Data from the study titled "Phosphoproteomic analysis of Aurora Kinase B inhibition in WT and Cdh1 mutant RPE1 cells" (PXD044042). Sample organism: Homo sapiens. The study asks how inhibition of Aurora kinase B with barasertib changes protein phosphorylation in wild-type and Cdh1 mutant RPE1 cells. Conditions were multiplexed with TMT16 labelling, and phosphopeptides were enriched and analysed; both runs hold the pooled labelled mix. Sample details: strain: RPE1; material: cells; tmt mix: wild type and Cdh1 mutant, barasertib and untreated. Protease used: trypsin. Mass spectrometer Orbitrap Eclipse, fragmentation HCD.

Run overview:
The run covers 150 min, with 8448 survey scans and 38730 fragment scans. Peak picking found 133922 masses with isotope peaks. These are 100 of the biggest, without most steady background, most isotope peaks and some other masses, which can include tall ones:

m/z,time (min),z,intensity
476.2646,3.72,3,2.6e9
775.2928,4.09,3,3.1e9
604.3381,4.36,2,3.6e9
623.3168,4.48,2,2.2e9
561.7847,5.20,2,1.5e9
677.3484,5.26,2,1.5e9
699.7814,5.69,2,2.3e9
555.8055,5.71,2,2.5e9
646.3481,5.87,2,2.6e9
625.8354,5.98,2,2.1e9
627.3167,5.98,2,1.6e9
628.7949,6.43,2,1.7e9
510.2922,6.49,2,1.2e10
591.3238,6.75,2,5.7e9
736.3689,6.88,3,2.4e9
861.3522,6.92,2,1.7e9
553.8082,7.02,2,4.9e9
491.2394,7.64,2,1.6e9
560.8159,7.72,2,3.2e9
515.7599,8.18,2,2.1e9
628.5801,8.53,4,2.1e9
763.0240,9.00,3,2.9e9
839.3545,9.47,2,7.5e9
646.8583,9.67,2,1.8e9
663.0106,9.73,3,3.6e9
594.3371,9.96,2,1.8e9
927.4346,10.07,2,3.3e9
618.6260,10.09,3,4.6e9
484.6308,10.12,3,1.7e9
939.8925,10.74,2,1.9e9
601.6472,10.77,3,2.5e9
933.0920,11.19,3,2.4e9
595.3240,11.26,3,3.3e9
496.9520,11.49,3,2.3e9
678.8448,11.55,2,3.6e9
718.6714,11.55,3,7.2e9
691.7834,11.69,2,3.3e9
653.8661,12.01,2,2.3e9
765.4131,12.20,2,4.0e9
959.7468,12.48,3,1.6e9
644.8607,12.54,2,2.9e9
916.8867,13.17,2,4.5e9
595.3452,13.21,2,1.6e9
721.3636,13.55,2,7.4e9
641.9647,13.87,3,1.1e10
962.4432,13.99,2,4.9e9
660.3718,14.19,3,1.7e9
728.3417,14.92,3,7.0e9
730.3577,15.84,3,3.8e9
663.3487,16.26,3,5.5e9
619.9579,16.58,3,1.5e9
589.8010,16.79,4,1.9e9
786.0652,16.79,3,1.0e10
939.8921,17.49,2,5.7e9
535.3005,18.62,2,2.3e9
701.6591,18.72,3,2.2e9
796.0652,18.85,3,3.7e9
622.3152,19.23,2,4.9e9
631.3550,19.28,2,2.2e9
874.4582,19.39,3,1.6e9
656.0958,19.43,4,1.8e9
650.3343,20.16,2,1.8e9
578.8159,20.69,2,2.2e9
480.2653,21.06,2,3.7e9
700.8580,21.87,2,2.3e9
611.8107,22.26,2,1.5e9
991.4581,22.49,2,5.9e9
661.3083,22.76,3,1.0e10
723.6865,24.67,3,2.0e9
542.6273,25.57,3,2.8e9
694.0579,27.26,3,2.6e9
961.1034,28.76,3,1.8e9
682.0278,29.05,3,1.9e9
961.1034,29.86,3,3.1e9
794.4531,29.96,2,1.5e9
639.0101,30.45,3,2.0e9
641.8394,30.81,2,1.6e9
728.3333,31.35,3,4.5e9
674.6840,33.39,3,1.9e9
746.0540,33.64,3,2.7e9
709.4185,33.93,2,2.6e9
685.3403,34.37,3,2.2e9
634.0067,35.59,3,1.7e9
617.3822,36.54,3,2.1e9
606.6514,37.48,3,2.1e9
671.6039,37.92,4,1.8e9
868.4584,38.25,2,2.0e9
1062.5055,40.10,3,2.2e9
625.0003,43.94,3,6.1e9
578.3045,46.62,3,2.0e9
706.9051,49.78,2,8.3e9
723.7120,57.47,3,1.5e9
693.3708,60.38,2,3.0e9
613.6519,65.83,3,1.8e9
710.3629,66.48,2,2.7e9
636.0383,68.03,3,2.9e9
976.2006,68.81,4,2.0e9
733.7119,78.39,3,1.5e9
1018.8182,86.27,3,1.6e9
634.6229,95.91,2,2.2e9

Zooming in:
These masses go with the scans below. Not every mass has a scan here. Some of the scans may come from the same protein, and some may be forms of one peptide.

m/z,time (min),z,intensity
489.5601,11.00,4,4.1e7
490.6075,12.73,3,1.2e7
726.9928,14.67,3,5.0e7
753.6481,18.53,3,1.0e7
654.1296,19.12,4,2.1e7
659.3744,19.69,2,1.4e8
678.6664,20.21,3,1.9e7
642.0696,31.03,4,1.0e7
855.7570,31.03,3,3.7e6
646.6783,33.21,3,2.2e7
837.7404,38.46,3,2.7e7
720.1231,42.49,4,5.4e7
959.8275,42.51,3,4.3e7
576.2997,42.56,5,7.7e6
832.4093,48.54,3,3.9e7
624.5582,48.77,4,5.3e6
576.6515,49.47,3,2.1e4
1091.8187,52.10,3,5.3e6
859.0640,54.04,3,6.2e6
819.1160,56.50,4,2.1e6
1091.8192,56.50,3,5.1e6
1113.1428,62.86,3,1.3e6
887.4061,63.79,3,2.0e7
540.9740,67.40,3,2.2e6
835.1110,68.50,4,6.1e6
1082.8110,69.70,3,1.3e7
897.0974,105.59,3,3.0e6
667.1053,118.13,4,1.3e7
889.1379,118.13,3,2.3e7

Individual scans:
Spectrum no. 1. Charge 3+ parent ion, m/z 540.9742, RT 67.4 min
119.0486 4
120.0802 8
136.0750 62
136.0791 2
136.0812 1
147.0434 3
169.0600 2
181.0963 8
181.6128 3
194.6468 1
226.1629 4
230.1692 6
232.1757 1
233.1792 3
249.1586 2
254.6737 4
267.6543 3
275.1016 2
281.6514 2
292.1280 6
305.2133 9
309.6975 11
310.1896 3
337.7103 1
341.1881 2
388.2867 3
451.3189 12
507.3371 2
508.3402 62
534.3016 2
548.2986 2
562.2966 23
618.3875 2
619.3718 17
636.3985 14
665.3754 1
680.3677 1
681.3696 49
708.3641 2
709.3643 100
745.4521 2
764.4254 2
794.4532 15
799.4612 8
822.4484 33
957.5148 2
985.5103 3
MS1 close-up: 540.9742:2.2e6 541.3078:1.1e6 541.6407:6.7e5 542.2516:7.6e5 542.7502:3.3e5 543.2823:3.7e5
Peptide call: [TMTpro]-MS[Dehydrated]GFIYQGK[TMTpro] - 85%
Protein: Rho guanine nucleotide exchange factor 6 (ARHGEF6, Q15052) (or a close relative)
Assignments:
Imm-F 120.0802
Imm-Y 136.0750
y1^2 226.1629
y2^2 254.6737
internal YQ 292.1280
cleaved tag 305.2133
y3-17^2 310.1896
y1 451.3189
y2 508.3402
a3 534.3016
b3 562.2966
y3-18 618.3875
y3-17 619.3718
y3 636.3985
a4 681.3696
b4 709.3643
a5 794.4532
y4 799.4612
b5 822.4484
a6 957.5148
b6 985.5103

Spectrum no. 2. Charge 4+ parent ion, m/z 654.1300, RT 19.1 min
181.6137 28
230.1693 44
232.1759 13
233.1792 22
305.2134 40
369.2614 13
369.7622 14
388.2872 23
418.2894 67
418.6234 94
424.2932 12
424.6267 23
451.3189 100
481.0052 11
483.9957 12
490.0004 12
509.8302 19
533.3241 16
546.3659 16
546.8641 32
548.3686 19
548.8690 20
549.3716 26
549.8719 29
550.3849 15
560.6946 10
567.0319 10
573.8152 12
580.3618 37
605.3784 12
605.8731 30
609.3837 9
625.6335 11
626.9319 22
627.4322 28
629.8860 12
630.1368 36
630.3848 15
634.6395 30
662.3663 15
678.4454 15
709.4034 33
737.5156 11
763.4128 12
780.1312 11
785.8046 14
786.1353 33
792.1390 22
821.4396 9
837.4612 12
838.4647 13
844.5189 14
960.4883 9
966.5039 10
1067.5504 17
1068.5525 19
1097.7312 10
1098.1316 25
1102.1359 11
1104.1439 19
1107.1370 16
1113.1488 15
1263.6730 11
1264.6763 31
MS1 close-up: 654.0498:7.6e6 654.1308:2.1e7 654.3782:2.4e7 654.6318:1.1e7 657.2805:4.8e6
Peptide call: [TMTpro]-K[TMTpro]K[TMTpro]T[Phospho]PVTEQEEK[TMTpro] - 99%
Protein: Sister chromatid cohesion protein PDS5 homolog B (PDS5B, Q9NTI5)
Assignments:
cleaved tag 305.2134
b1^2 369.2614
y1 451.3189
y2 580.3618
b3-98^2 626.9319
b3-98^2+i 627.4322
y3 709.4034
b1 737.5156
y4 837.4612
y4+i 838.4647
y5 966.5039
y6 1067.5504
y6+i 1068.5525
y8 1263.6730

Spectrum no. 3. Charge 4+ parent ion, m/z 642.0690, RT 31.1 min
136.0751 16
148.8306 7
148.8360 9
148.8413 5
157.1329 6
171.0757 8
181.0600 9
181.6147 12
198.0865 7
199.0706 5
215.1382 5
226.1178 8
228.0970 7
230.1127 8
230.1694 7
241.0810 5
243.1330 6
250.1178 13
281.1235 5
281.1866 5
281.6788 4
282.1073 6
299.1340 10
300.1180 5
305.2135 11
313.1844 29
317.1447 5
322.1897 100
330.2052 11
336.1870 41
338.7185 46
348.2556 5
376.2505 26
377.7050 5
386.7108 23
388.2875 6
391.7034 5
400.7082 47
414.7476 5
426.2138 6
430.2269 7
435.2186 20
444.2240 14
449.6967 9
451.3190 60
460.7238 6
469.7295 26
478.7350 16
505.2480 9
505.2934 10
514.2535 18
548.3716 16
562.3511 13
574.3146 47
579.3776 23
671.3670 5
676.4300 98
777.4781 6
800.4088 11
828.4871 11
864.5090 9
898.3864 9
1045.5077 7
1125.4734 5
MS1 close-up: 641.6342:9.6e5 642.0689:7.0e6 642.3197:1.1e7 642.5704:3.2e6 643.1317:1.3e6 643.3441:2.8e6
Peptide call: [TMTpro]-AES[Phospho]PESSAIESTQSTPQK[TMTpro] - 99%
Protein: Sister chromatid cohesion protein PDS5 homolog B (PDS5B, Q9NTI5)
Assignments:
y2-17^2 281.6788
internal STQ-18 299.1340
cleaved tag 305.2135
internal STQ 317.1447
y3-17^2 330.2052
y3^2 338.7185
a1 348.2556
b1 376.2505
y1 451.3190
b2 505.2934
y2-17 562.3511
b3-98 574.3146
y2 579.3776
b4-98 671.3670
y3 676.4300
y4 777.4781
b5-98 800.4088
y5 864.5090
b5 898.3864
b8-98 1045.5077
b8-18 1125.4734

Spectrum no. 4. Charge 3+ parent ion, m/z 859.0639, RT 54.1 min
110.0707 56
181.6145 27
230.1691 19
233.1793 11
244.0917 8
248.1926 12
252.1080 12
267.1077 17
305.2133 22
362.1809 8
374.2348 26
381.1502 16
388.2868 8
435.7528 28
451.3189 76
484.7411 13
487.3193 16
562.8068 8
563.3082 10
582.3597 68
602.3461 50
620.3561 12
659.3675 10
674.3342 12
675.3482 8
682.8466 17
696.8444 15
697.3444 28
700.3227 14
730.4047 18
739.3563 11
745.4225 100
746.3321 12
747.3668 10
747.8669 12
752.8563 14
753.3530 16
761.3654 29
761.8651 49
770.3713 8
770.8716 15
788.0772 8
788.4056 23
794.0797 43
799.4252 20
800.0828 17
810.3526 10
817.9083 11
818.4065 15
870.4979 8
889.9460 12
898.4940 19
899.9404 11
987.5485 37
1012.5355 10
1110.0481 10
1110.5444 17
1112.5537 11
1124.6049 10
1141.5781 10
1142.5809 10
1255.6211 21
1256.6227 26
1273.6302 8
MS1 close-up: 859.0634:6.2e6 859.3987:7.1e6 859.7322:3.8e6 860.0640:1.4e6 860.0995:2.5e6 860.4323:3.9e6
Peptide call: [TMTpro]-S[Phospho]LDGAS[Phospho]VNENHEIYMK[TMTpro] - 99%
Protein: Isoform 2 of Band 4.1-like protein 3 (EPB41L3, Q9Y2J2-2) (or a close relative)
Assignments:
Imm-H 110.0707
internal DGA 244.0917
cleaved tag 305.2133
internal ENH 381.1502
y1 451.3189
b2-98 487.3193
y6^2 562.8068
y6^2+i 563.3082
y2 582.3597
b3-98 602.3461
b4-98 659.3675
y8-18^2 675.3482
b3 700.3227
b5-98 730.4047
y3 745.4225
b12-98^2 810.3526
y5 987.5485
y6 1124.6049

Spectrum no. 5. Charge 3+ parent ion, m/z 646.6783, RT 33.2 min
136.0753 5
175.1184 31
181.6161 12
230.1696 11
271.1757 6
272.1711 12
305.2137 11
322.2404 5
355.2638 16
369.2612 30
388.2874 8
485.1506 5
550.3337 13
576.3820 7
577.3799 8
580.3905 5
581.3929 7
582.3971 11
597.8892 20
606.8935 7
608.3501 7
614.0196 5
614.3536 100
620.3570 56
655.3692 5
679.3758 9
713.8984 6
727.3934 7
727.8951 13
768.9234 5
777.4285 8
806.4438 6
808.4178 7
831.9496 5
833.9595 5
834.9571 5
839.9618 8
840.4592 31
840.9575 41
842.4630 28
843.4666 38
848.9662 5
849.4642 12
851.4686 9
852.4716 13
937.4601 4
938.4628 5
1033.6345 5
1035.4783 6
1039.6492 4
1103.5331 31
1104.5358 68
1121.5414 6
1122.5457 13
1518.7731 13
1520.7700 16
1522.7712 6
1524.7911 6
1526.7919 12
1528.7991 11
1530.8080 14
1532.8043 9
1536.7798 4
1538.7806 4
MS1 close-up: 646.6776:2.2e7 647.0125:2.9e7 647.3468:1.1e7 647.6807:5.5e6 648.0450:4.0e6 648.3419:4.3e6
Peptide call: [TMTpro]-K[TMTpro]PS[Phospho]EEEYVIR - 99%
Protein: Rho guanine nucleotide exchange factor 6 (ARHGEF6, Q15052)
Assignments:
Imm-Y 136.0753
y1 175.1184
y2-17 271.1757
cleaved tag 305.2137
b1^2 369.2612
y4 550.3337
precursor-98^3 614.0196
y5 679.3758
b7-98^2 727.3934
b7-98^2+i 727.8951
y6 808.4178
y7 937.4601
y7+i 938.4628
y9-98 1103.5331

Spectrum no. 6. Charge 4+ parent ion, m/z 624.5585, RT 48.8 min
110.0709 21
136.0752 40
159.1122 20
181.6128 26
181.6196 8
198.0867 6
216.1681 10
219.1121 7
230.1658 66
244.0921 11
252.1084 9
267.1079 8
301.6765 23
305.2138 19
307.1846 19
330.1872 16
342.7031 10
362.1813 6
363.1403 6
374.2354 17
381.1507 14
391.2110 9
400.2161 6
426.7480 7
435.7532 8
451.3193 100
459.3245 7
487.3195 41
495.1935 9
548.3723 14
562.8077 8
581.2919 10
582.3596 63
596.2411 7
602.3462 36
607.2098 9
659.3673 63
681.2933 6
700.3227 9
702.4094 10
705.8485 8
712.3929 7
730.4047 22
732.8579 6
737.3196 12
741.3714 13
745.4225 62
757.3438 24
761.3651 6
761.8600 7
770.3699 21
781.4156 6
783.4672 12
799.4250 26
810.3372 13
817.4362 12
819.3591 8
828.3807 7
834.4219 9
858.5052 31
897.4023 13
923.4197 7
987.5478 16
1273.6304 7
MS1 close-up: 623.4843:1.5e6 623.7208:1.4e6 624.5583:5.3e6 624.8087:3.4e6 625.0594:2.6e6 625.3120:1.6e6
Compared with scan 4, this peptide measures about 79.96 Da lighter. The peaks in common include that scan's b3, y1, y2, y3, y5 and y6^2.
Peptide call: [TMTpro]-S[Phospho]LDGASVNENHEIYMK[TMTpro] - 99%
Protein: Isoform 2 of Band 4.1-like protein 3 (EPB41L3, Q9Y2J2-2) (or a close relative)
Assignments:
Imm-H 110.0709
Imm-Y 136.0752
internal NE 244.0921
internal NH 252.1084
internal HE 267.1079
cleaved tag 305.2138
internal ENH-18 363.1403
internal ENH 381.1507
y1 451.3193
b2-98 487.3195
internal NENH 495.1935
y6^2 562.8077
y2 582.3596
b3-98 602.3462
b4-98 659.3673
b3 700.3227
b11-98^2 705.8485
b5-98 730.4047
y9-17^2 732.8579
y9^2 741.3714
y3 745.4225
b4 757.3438
b12-98^2 770.3699
b6-98 817.4362
b12^2 819.3591
b5 828.3807
y11^2 834.4219
y4 858.5052
b6-18 897.4023
y5 987.5478
b10-98 1273.6304

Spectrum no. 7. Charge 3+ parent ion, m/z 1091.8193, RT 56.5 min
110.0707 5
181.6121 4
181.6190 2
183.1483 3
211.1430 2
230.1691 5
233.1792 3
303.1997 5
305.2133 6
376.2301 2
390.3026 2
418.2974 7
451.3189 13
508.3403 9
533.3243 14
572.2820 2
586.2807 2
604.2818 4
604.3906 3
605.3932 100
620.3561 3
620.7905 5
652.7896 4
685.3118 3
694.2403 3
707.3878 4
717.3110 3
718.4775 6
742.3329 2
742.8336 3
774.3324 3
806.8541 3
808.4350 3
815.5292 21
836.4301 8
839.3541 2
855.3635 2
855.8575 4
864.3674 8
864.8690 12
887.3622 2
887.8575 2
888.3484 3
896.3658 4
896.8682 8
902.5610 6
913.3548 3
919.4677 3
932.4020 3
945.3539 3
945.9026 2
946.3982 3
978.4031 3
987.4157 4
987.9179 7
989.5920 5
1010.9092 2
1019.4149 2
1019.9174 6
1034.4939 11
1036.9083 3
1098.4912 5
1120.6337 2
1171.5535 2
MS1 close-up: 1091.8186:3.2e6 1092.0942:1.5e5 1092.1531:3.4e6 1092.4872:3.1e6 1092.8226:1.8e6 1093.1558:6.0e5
Peptide call: [TMTpro]-LDSSEM[Oxidation]DHS[Phospho]ENEDYTMSSPLPGK[TMTpro] - 99%
Protein: Sister chromatid cohesion protein PDS5 homolog B (PDS5B, Q9NTI5)
Assignments:
Imm-H 110.0707
internal PL-28 183.1483
internal PL 211.1430
y3^2 303.1997
cleaved tag 305.2133
a1 390.3026
b1 418.2974
y1 451.3189
y2 508.3403
b2 533.3243
y3 605.3932
b3 620.3561
b9-98^2 652.7896
b4 707.3878
b10-98^2 717.3110
y4 718.4775
b11-98^2 774.3324
a5 808.4350
y5 815.5292
b5 836.4301
b13-98^2 896.3658
b13-98^2+i 896.8682
y6 902.5610
b6-64 919.4677
b13^2 945.3539
y7 989.5920
b7-64 1034.4939
b7 1098.4912
y8 1120.6337
b8-64 1171.5535

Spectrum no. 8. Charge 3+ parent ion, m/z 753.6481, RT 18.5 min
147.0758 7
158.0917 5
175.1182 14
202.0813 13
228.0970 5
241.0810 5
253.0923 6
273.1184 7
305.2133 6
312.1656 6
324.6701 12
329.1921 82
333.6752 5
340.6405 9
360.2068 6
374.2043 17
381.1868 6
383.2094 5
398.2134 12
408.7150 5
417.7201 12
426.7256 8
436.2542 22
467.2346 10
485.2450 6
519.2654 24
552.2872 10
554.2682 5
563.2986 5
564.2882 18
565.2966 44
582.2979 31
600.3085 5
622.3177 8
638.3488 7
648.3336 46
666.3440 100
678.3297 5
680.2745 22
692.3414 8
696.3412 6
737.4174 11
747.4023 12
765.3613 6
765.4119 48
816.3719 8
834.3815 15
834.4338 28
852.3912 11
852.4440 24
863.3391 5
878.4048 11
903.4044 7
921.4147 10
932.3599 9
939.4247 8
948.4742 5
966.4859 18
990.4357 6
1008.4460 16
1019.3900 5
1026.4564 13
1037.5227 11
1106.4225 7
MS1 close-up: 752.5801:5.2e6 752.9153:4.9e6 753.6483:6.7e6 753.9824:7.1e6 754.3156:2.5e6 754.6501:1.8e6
Peptide call: [TMTpro]-METVSNASSSS[Phospho]NPSS[Phospho]PGR - 75%; alternatively [TMTpro]-METVSNASSS[Phospho]SNPSS[Phospho]PGR - 10%; alternatively [TMTpro]-METVSNASS[Phospho]SSNPSS[Phospho]PGR - 5%
The peaks do not settle the modification site.
Protein: Sister chromatid cohesion protein PDS5 homolog B (PDS5B, Q9NTI5)
Assignments (first sequence):
y1-17 158.0917
y1 175.1182
internal SN 202.0813
internal SNA 273.1184
cleaved tag 305.2133
y3-17 312.1656
y3 329.1921
y6^2 340.6405
y4-98 398.2134
b1 436.2542
y5-98 485.2450
b2 565.2966
y6-98 582.2979
a3 638.3488
b3-18 648.3336
b3 666.3440
y6 680.2745
y7-98 696.3412
a4 737.4174
b4-18 747.4023
b4 765.4119
b5-18 834.4338
b5 852.4440
y8-98 863.3391
b6-18 948.4742
b6 966.4859
b7 1037.5227

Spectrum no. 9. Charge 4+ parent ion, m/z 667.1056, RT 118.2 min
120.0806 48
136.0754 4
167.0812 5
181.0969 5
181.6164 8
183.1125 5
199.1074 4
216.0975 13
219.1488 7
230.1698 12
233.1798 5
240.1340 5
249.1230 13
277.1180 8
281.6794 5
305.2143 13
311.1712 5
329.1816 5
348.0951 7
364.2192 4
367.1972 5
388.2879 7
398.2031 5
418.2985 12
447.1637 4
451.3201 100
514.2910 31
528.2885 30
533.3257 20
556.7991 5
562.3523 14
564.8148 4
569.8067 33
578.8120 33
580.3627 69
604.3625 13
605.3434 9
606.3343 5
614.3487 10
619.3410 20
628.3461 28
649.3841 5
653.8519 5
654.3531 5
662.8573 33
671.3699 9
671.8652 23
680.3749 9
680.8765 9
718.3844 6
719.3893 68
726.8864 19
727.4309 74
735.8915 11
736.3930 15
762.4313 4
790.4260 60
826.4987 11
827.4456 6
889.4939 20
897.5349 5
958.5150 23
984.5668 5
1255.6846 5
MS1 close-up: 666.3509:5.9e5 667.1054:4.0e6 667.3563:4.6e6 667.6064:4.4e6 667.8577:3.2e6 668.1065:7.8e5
Peptide call: [TMTpro]-LDADAVS[Phospho]PTVSQLSAVFEK[TMTpro] - 98%
Protein: Neurabin-2 (PPP1R9B, Q96SB3)
Assignments:
Imm-F 120.0806
internal PT-18 181.0969
internal PT 199.1074
internal SQ 216.0975
internal FE-28 249.1230
internal FE 277.1180
y2-18^2 281.6794
cleaved tag 305.2143
internal SQL-18 311.1712
internal SQL 329.1816
y3^2 364.2192
b1 418.2985
y1 451.3201
b2 533.3257
y2-18 562.3523
y2 580.3627
b3 604.3625
b4 719.3893
y3 727.4309
a5 762.4313
b5 790.4260
y4 826.4987
b6 889.4939
y5 897.5349
b7-98 958.5150
y6 984.5668
b10-98 1255.6846

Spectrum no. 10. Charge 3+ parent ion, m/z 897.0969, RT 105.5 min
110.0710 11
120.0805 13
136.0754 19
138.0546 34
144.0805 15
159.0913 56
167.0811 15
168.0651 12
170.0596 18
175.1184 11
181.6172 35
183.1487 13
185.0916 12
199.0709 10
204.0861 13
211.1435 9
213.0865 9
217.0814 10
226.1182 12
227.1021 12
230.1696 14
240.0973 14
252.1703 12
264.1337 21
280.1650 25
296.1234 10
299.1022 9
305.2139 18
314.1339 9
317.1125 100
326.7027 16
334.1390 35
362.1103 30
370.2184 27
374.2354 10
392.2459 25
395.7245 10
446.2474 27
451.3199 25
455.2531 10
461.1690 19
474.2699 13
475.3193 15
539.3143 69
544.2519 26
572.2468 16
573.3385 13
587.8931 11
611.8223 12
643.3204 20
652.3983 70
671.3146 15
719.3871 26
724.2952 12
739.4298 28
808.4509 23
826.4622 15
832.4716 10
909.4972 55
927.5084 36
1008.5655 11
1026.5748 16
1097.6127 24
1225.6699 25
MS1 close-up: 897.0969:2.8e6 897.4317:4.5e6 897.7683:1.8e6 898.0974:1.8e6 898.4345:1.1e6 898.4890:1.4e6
Peptide call: [TMTpro]-SFISSTVAQPSEM[Oxidation]PPS[Phospho]PLVWE - 90%; alternatively [TMTpro]-SFISSTVAQPS[Phospho]EM[Oxidation]PPSPLVWE - 10%
The peaks do not settle the modification site.
Protein: Serine/threonine-protein kinase NLK (NLK, Q9UBE8)
Assignments (first sequence):
Imm-F 120.0805
Imm-W 159.0913
internal PSE-18 296.1234
cleaved tag 305.2139
internal PSE 314.1339
y2 334.1390
internal PPS[Phospho] 362.1103
b1 392.2459
internal PSEM[Oxidation] 461.1690
b2 539.3143
internal PPS[Phospho]PL 572.2468
b3 652.3983
internal PPS[Phospho]PLV 671.3146
b4 739.4298
b5-18 808.4509
b5 826.4622
b6-18 909.4972
b6 927.5084
b7-18 1008.5655
b7 1026.5748
b8 1097.6127
b9 1225.6699

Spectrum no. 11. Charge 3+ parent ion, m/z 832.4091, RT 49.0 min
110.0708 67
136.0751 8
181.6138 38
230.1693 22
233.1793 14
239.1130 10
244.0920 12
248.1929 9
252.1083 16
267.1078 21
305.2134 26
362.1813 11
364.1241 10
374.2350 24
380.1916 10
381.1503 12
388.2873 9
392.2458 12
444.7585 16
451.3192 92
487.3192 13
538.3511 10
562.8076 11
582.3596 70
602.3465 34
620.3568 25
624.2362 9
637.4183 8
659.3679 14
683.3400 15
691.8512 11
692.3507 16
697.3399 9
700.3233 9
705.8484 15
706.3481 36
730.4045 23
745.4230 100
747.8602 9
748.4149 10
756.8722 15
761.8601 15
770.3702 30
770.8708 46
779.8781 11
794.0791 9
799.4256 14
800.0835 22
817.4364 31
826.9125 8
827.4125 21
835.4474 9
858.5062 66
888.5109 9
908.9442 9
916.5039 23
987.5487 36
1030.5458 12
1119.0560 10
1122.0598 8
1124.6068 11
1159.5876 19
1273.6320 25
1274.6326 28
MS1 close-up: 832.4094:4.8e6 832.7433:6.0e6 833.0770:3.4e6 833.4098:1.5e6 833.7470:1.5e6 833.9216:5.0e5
The same neutral mass as scan 6, at another charge and at about the same time. Shared peaks include scan 6's b3, y1, y2, y3, y4, y5 and y6^2.
Peptide call: [TMTpro]-S[Phospho]LDGASVNENHEIYMK[TMTpro] - 95%
Protein: Isoform 2 of Band 4.1-like protein 3 (EPB41L3, Q9Y2J2-2) (or a close relative)
Assignments:
Imm-H 110.0708
Imm-Y 136.0751
internal HE-28 239.1130
internal NE 244.0920
internal NH 252.1083
internal HE 267.1078
cleaved tag 305.2134
internal HEI-18 362.1813
internal HEI 380.1916
internal ENH 381.1503
y1 451.3192
b2-98 487.3192
y6^2 562.8076
y2 582.3596
b3-98 602.3465
b4-98 659.3679
b3 700.3233
b11-98^2 705.8484
b5-98 730.4045
y3 745.4230
b12-98^2 770.3702
b12-98^2+i 770.8708
b6-98 817.4364
b13-98^2 826.9125
y4 858.5062
b7-98 916.5039
y5 987.5487
b8-98 1030.5458
y6 1124.6068
b9-98 1159.5876
b10-98 1273.6320
b10-98+i 1274.6326

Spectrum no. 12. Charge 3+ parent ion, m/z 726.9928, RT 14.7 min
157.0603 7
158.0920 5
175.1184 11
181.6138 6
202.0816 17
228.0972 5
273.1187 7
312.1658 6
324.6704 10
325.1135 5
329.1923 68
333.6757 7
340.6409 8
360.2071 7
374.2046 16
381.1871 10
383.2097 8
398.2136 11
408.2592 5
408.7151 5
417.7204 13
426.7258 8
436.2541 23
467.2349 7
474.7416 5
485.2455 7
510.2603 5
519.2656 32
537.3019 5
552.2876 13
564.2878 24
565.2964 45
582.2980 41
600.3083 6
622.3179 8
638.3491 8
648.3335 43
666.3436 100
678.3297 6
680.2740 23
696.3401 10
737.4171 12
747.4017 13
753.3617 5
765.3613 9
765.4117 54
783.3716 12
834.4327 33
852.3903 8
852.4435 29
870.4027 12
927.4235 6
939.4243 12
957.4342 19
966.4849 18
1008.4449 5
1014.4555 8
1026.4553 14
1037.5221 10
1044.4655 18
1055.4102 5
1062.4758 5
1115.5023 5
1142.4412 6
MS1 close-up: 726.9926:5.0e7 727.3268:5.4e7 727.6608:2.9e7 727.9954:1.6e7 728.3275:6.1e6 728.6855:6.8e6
Peptide call: [TMTpro]-METVSNASSSSNPSS[Phospho]PGR - 95%
Protein: Sister chromatid cohesion protein PDS5 homolog B (PDS5B, Q9NTI5)
Assignments:
y1-17 158.0920
y1 175.1184
internal SN 202.0816
internal SNA 273.1187
y3-17 312.1658
y3 329.1923
y6^2 340.6409
y4-98 398.2136
a1 408.2592
b1 436.2541
y5-98 485.2455
a2 537.3019
b2 565.2964
y6-98 582.2980
a3 638.3491
b3-18 648.3335
b3 666.3436
y6 680.2740
y7-98 696.3401
a4 737.4171
b4-18 747.4017
b4 765.4117
y8-98 783.3716
b5-18 834.4327
b5 852.4435
y9-98 870.4027
y10-98 957.4342
b6 966.4849
b7 1037.5221
y11-98 1044.4655
y10 1055.4102
y12-98 1115.5023
y11 1142.4412

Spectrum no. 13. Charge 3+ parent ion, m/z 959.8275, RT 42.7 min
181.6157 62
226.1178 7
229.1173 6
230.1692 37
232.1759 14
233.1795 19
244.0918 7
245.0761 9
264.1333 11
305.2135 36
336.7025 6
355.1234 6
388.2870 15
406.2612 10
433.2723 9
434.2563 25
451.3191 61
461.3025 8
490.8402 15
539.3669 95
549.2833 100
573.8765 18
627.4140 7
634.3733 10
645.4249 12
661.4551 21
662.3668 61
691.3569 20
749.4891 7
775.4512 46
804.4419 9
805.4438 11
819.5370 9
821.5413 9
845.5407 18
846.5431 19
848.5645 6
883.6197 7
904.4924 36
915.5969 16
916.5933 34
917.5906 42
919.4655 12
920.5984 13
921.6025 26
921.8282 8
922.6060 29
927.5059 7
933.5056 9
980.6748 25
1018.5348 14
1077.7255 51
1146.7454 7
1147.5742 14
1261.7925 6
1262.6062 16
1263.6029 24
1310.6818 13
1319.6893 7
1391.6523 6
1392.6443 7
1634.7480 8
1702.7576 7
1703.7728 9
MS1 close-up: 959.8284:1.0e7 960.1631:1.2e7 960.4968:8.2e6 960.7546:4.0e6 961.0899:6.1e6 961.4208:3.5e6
Peptide call: [TMTpro]-EDILENEDEQNS[Phospho]PPK[TMTpro]K[TMTpro] - 99%
Protein: Sister chromatid cohesion protein PDS5 homolog B (PDS5B, Q9NTI5)
Assignments:
internal DI 229.1173
internal EN 244.0918
internal ED 245.0761
cleaved tag 305.2135
a1 406.2612
b1 434.2563
y1 451.3191
y3^2 490.8402
y4^2 539.3669
b2 549.2833
y5-98^2 573.8765
internal PPK[TMTpro] 627.4140
a3 634.3733
b3 662.3668
b4 775.4512
y2 883.6197
b5 904.4924
y3 980.6748
b6 1018.5348
y4 1077.7255
y5-98 1146.7454
b7 1147.5742
b8 1262.6062
b8+i 1263.6029
b9 1391.6523
b9+i 1392.6443
b12-98 1702.7576
b12-98+i 1703.7728

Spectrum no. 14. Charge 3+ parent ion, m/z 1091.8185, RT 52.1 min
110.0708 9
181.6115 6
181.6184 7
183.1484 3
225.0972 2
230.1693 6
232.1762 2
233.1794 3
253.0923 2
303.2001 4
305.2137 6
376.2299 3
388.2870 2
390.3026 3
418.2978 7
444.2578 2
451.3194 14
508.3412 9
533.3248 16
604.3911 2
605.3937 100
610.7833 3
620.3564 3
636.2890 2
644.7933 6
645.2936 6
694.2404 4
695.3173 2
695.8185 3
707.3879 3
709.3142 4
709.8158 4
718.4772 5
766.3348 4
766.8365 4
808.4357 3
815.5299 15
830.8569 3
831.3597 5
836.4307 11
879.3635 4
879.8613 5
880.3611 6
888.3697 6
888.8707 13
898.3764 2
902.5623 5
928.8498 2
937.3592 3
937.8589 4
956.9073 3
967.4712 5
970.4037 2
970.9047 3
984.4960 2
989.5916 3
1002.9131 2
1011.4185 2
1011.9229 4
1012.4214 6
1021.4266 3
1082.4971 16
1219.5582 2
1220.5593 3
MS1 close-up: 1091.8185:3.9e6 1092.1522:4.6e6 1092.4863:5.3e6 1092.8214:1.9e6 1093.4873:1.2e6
The same precursor as scan 7, but 4 min earlier. A modification may sit on another residue here, which would move the fragments between the two sites. The peaks in common include scan 7's y1, y2, y3, y3^2, y4, y5, y6 and y7.
Peptide call: [TMTpro]-LDSSEMDHS[Phospho]ENEDYTM[Oxidation]SSPLPGK[TMTpro] - 99%
Protein: Sister chromatid cohesion protein PDS5 homolog B (PDS5B, Q9NTI5)
Assignments:
Imm-H 110.0708
internal DH-28 225.0972
internal DH 253.0923
y3^2 303.2001
cleaved tag 305.2137
a1 390.3026
b1 418.2978
y1 451.3194
y2 508.3412
b2 533.3248
y3 605.3937
b3 620.3564
b9-98^2 644.7933
b9-98^2+i 645.2936
b4 707.3879
b10-98^2 709.3142
b10-98^2+i 709.8158
y4 718.4772
b11-98^2 766.3348
b11-98^2+i 766.8365
a5 808.4357
y5 815.5299
b12-98^2 830.8569
b12-98^2+i 831.3597
b5 836.4307
b13-98^2 888.3697
y6 902.5623
b13-17^2 928.8498
b13^2 937.3592
b13^2+i 937.8589
b6 967.4712
y7 989.5916
b7 1082.4971
b8 1219.5582
b8+i 1220.5593

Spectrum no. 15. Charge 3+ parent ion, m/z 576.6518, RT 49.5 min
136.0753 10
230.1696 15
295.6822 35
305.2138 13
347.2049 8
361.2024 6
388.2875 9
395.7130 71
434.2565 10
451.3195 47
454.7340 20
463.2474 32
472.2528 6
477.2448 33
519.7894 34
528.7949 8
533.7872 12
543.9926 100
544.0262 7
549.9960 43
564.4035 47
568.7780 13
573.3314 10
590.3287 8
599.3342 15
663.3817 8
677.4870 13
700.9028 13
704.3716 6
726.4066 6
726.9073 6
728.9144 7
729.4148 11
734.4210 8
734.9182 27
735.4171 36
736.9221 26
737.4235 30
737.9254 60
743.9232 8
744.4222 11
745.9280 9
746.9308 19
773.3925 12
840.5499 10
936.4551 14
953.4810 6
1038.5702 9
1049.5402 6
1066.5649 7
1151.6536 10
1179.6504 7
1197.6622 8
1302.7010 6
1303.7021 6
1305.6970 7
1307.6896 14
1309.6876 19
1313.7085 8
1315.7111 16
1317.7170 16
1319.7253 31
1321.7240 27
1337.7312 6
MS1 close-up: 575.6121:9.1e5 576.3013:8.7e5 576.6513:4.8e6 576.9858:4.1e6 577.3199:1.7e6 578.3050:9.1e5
Peptide call: [TMTpro]-ERMS[Phospho]YILK[TMTpro] - 99%
Protein: Rho guanine nucleotide exchange factor 6 (ARHGEF6, Q15052)
Assignments:
Imm-Y 136.0753
b2^2 295.6822
cleaved tag 305.2138
b3^2 361.2024
b4-98^2 395.7130
b1 434.2565
y1 451.3195
b5-98^2 477.2448
b6-98^2 533.7872
precursor-98^3 543.9926
y2 564.4035
b2-17 573.3314
b7-98^2 590.3287
y3 677.4870
b3-17 704.3716
y4 840.5499
b5-98 953.4810
b6-98 1066.5649
b7-98 1179.6504

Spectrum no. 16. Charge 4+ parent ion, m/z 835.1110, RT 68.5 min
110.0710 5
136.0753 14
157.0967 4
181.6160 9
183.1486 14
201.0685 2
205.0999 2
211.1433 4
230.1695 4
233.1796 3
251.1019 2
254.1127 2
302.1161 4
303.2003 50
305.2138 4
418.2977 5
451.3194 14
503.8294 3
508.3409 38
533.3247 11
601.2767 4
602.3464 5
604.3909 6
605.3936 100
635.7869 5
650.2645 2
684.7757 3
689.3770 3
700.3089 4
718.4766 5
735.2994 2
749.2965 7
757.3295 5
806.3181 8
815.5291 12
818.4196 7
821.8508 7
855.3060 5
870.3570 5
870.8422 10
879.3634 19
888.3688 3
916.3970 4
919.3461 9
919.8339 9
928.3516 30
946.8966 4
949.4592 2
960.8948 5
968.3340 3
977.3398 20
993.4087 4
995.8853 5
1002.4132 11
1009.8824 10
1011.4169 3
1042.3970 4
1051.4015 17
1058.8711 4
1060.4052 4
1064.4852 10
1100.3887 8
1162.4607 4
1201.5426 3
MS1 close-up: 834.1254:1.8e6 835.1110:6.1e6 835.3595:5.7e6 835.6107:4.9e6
Relative to scan 7, this peptide measures about 63.98 Da heavier. Recurring here: scan 7's b1, b2, y1, y2, y3, y3^2, y4 and y5. Shifted by that mass, divided by the ion's charge: scan 7's b7 to 1162.4607, b13^2 to 977.3398.
Peptide call: [TMTpro]-LDS[Phospho]SEMDHS[Phospho]ENEDYTMSSPLPGK[TMTpro] - 85%; alternatively [TMTpro]-LDSS[Phospho]EMDHS[Phospho]ENEDYTMSSPLPGK[TMTpro] - 15%
The peaks do not settle the modification site.
Protein: Sister chromatid cohesion protein PDS5 homolog B (PDS5B, Q9NTI5)
Assignments (first sequence):
Imm-H 110.0710
Imm-Y 136.0753
internal PL-28 183.1486
internal PL 211.1433
y3^2 303.2003
cleaved tag 305.2138
b1 418.2977
y1 451.3194
y2 508.3409
b2 533.3247
b8-98^2 601.2767
b3-98 602.3464
y3 605.3936
b8^2 650.2645
b9-98^2 684.7757
b4-98 689.3770
y4 718.4766
b10-98^2 749.2965
b11-98^2 806.3181
y5 815.5291
b5-98 818.4196
b11^2 855.3060
b12-98^2 870.8422
b5 916.3970
b12^2 919.8339
b13-98^2 928.3516
b6-98 949.4592
b13-18^2 968.3340
b13^2 977.3398
b14-98^2 1009.8824
b14^2 1058.8711
b15-98^2 1060.4052
b7-98 1064.4852
b15-18^2 1100.3887
b7 1162.4607
b8-98 1201.5426

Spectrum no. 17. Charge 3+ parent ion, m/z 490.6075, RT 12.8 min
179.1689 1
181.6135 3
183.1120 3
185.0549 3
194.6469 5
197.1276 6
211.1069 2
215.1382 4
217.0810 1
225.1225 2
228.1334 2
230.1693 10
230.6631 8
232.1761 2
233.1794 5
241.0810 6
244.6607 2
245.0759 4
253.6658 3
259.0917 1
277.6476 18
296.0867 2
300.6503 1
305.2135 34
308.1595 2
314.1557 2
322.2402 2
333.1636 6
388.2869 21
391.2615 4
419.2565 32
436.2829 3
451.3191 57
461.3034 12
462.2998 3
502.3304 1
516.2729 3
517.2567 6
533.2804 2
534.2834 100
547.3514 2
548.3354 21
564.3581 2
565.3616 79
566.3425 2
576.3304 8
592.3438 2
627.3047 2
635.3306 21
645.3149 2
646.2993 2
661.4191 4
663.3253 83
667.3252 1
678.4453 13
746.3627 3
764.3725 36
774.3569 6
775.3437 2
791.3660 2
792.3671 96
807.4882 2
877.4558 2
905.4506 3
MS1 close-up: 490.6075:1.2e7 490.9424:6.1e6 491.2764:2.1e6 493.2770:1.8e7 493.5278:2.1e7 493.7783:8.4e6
Peptide call: [TMTpro]-NDEELNK[TMTpro] - 99%
Protein: Histone H2AX (H2AX, P16104) (or a close relative)
Assignments:
internal DE-28 217.0810
internal LN 228.1334
internal EE-18 241.0810
internal DE 245.0759
internal EE 259.0917
cleaved tag 305.2135
a1 391.2615
b1 419.2565
y1 451.3191
b2-18 516.2729
b2-17 517.2567
b2 534.2834
y2-18 547.3514
y2-17 548.3354
y2 565.3616
a3 635.3306
b3-18 645.3149
b3-17 646.2993
y3-17 661.4191
b3 663.3253
y3 678.4453
a4 764.3725
b4-18 774.3569
b4-17 775.3437
b4 792.3671
y4 807.4882
a5 877.4558
b5 905.4506

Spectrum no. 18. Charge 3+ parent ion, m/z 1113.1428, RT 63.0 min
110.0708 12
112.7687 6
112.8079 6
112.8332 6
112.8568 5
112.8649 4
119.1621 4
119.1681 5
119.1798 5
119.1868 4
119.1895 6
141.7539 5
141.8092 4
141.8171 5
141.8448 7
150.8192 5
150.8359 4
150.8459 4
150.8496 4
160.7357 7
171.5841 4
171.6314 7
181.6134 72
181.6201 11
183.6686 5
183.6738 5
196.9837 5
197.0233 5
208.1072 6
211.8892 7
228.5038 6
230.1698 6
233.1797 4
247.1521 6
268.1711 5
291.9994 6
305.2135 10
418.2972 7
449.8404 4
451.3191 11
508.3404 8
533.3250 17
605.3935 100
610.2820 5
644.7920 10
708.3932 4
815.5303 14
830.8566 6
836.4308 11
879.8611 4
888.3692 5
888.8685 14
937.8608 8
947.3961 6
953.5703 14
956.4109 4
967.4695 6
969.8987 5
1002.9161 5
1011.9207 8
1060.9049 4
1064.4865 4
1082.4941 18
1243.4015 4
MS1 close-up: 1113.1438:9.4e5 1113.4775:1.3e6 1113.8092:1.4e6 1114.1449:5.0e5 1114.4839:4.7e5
Same neutral mass as scan 16, in a different charge state, but 6 min earlier. A modification may sit on another residue here, which would move the fragments between the two sites. Recurring here: scan 16's b1, b2, y1, y2, y3 and y5.
Peptide call: [TMTpro]-LDSSEMDHS[Phospho]ENEDYTMSS[Phospho]PLPGK[TMTpro] - 70%; alternatively [TMTpro]-LDSSEMDHS[Phospho]ENEDYTMS[Phospho]SPLPGK[TMTpro] - 15%; alternatively [TMTpro]-LDSSEMDHS[Phospho]ENEDYT[Phospho]MSSPLPGK[TMTpro] - 10%
The peaks do not settle the modification site.
Protein: Sister chromatid cohesion protein PDS5 homolog B (PDS5B, Q9NTI5)
Assignments (first sequence):
Imm-H 110.0708
cleaved tag 305.2135
b1 418.2972
y1 451.3191
y2 508.3404
b2 533.3250
y3 605.3935
b8^2 610.2820
b9-98^2 644.7920
y5 815.5303
b12-98^2 830.8566
b5 836.4308
b13-98^2 888.3692
b6 967.4695
b14-98^2 969.8987
b15-17^2 1060.9049
b7-18 1064.4865
b7 1082.4941

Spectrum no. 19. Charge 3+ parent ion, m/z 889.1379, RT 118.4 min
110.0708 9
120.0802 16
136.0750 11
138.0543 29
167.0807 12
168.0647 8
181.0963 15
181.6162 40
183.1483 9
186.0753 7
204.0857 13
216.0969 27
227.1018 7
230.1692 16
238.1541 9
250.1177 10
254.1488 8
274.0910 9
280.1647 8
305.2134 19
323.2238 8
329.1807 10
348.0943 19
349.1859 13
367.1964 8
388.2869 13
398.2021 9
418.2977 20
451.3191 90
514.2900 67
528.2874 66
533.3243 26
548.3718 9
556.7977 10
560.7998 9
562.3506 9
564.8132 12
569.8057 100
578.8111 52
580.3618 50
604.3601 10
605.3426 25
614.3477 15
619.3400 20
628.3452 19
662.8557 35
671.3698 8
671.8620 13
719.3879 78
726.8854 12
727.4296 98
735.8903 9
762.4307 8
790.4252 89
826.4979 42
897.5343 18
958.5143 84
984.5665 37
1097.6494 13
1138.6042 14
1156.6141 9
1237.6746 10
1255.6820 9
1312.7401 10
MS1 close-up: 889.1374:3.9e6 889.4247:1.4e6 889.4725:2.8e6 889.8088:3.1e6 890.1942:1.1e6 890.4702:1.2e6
Same neutral mass as scan 9, at another charge and at about the same time. The peaks in common include that scan's b4, b5, y1, y2, y3, y4, y5 and y6.
Peptide call: [TMTpro]-LDADAVS[Phospho]PTVSQLSAVFEK[TMTpro] - 99%
Protein: Neurabin-2 (PPP1R9B, Q96SB3)
Assignments:
Imm-F 120.0802
internal SQ 216.0969
cleaved tag 305.2134
internal SQL 329.1807
b1 418.2977
y1 451.3191
b2 533.3243
y2-18 562.3506
y2 580.3618
b3 604.3601
b4 719.3879
y3 727.4296
a5 762.4307
b5 790.4252
y4 826.4979
y5 897.5343
b7-98 958.5143
y6 984.5665
y7 1097.6494
b9-98 1156.6141
b10-98 1255.6820
y9 1312.7401

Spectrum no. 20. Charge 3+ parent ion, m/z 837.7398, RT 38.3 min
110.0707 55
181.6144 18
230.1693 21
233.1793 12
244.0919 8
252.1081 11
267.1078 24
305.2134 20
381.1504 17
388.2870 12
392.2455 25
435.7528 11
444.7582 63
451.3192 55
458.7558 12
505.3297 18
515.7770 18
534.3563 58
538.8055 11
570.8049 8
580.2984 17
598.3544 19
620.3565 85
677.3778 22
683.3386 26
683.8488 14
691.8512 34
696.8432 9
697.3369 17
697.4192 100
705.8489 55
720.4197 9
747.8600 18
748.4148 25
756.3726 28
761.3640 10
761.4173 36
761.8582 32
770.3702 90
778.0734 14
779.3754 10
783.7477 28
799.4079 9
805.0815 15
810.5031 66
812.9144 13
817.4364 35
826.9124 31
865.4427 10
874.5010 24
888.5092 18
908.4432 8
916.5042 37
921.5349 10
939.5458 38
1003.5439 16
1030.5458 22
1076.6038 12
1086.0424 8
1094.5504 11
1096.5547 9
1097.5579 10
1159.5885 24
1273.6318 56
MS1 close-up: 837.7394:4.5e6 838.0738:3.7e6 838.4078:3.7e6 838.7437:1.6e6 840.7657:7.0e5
Compared with scan 11, this peptide measures about 15.99 Da heavier. The peaks in common include that scan's y1. Shifted by that mass, divided by the ion's charge: that scan's y2 to 598.3544, y3 to 761.4173, y4 to 874.5010, y5 to 1003.5439, y6^2 to 570.8049.
Peptide call: [TMTpro]-SLDGAS[Phospho]VNENHEIYM[Oxidation]K[TMTpro] - 99%
Protein: Isoform 2 of Band 4.1-like protein 3 (EPB41L3, Q9Y2J2-2) (or a close relative)
Assignments:
Imm-H 110.0707
internal NE 244.0919
internal NH 252.1081
internal HE 267.1078
cleaved tag 305.2134
internal ENH 381.1504
b1 392.2455
y1 451.3192
b2 505.3297
y2-64 534.3563
y6-64^2 538.8055
y6^2 570.8049
y2 598.3544
b3 620.3565
b4 677.3778
y8-18^2 683.3386
y3-64 697.4192
b11-98^2 705.8489
a5 720.4197
b5 748.4148
y3 761.4173
b12-98^2 770.3702
precursor-98^3 805.0815
y4-64 810.5031
b6-98 817.4364
b13-98^2 826.9124
y4 874.5010
b14-98^2 908.4432
b7-98 916.5042
y5-64 939.5458
y5 1003.5439
b8-98 1030.5458
y6-64 1076.6038
b9-98 1159.5885
b10-98 1273.6318

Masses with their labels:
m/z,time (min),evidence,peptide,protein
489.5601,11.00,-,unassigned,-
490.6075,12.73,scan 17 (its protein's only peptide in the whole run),[TMTpro]-NDEELNK[TMTpro],H2AX (or a close relative) (rests on one peptide)
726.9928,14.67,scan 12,[TMTpro]-METVSNASSSSNPSS[Phospho]PGR,PDS5B
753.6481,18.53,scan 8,[TMTpro]-METVSNASSSS[Phospho]NPSS[Phospho]PGR (site uncertain),PDS5B
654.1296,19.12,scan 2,[TMTpro]-K[TMTpro]K[TMTpro]T[Phospho]PVTEQEEK[TMTpro],PDS5B
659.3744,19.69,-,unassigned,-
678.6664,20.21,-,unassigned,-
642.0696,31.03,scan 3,[TMTpro]-AES[Phospho]PESSAIESTQSTPQK[TMTpro],PDS5B
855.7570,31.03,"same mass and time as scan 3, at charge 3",[TMTpro]-AES[Phospho]PESSAIESTQSTPQK[TMTpro],PDS5B
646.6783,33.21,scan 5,[TMTpro]-K[TMTpro]PS[Phospho]EEEYVIR,ARHGEF6
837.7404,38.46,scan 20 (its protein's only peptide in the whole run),[TMTpro]-SLDGAS[Phospho]VNENHEIYM[Oxidation]K[TMTpro],EPB41L3 (or a close relative) (rests on one peptide)
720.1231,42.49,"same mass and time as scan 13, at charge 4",[TMTpro]-EDILENEDEQNS[Phospho]PPK[TMTpro]K[TMTpro],PDS5B
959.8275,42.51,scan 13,[TMTpro]-EDILENEDEQNS[Phospho]PPK[TMTpro]K[TMTpro],PDS5B
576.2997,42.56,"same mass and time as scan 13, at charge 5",[TMTpro]-EDILENEDEQNS[Phospho]PPK[TMTpro]K[TMTpro],PDS5B
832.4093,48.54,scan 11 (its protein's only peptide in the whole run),[TMTpro]-S[Phospho]LDGASVNENHEIYMK[TMTpro],EPB41L3 (or a close relative) (rests on one peptide)
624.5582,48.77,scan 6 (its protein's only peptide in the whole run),[TMTpro]-S[Phospho]LDGASVNENHEIYMK[TMTpro],EPB41L3 (or a close relative) (rests on one peptide)
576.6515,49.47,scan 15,[TMTpro]-ERMS[Phospho]YILK[TMTpro],ARHGEF6
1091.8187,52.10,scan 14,[TMTpro]-LDSSEMDHS[Phospho]ENEDYTM[Oxidation]SSPLPGK[TMTpro],PDS5B
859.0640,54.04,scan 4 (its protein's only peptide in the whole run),[TMTpro]-S[Phospho]LDGAS[Phospho]VNENHEIYMK[TMTpro],EPB41L3 (or a close relative) (rests on one peptide)
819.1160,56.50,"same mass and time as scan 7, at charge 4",[TMTpro]-LDSSEM[Oxidation]DHS[Phospho]ENEDYTMSSPLPGK[TMTpro],PDS5B
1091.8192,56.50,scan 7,[TMTpro]-LDSSEM[Oxidation]DHS[Phospho]ENEDYTMSSPLPGK[TMTpro],PDS5B
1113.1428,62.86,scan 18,[TMTpro]-LDSSEMDHS[Phospho]ENEDYTMSS[Phospho]PLPGK[TMTpro] (site uncertain),PDS5B
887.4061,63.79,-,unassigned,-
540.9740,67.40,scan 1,[TMTpro]-MS[Dehydrated]GFIYQGK[TMTpro],ARHGEF6 (or a close relative)
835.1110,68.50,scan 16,[TMTpro]-LDS[Phospho]SEMDHS[Phospho]ENEDYTMSSPLPGK[TMTpro] (site uncertain),PDS5B
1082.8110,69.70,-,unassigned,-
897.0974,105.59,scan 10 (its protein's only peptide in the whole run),[TMTpro]-SFISSTVAQPSEM[Oxidation]PPS[Phospho]PLVWE (site uncertain),NLK (rests on one peptide)
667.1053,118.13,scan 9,[TMTpro]-LDADAVS[Phospho]PTVSQLSAVFEK[TMTpro],PPP1R9B
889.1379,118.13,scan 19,[TMTpro]-LDADAVS[Phospho]PTVSQLSAVFEK[TMTpro],PPP1R9B

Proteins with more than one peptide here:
- Scans 1, 5 and 15: 3 peptides of Rho guanine nucleotide exchange factor 6 (ARHGEF6, Q15052). These scans cover residues 487-495, 610-617 and 638-647 of its 776 residues. 1 of the peptides could also come from a close relative.
- Scans 2, 3, 7, 8, 12, 13, 14, 16 and 18: 5 peptides of Sister chromatid cohesion protein PDS5 homolog B (PDS5B, Q9NTI5). These scans cover residues 1152-1169, 1174-1196, 1218-1228, 1272-1287 and 1356-1373 of its 1447 residues.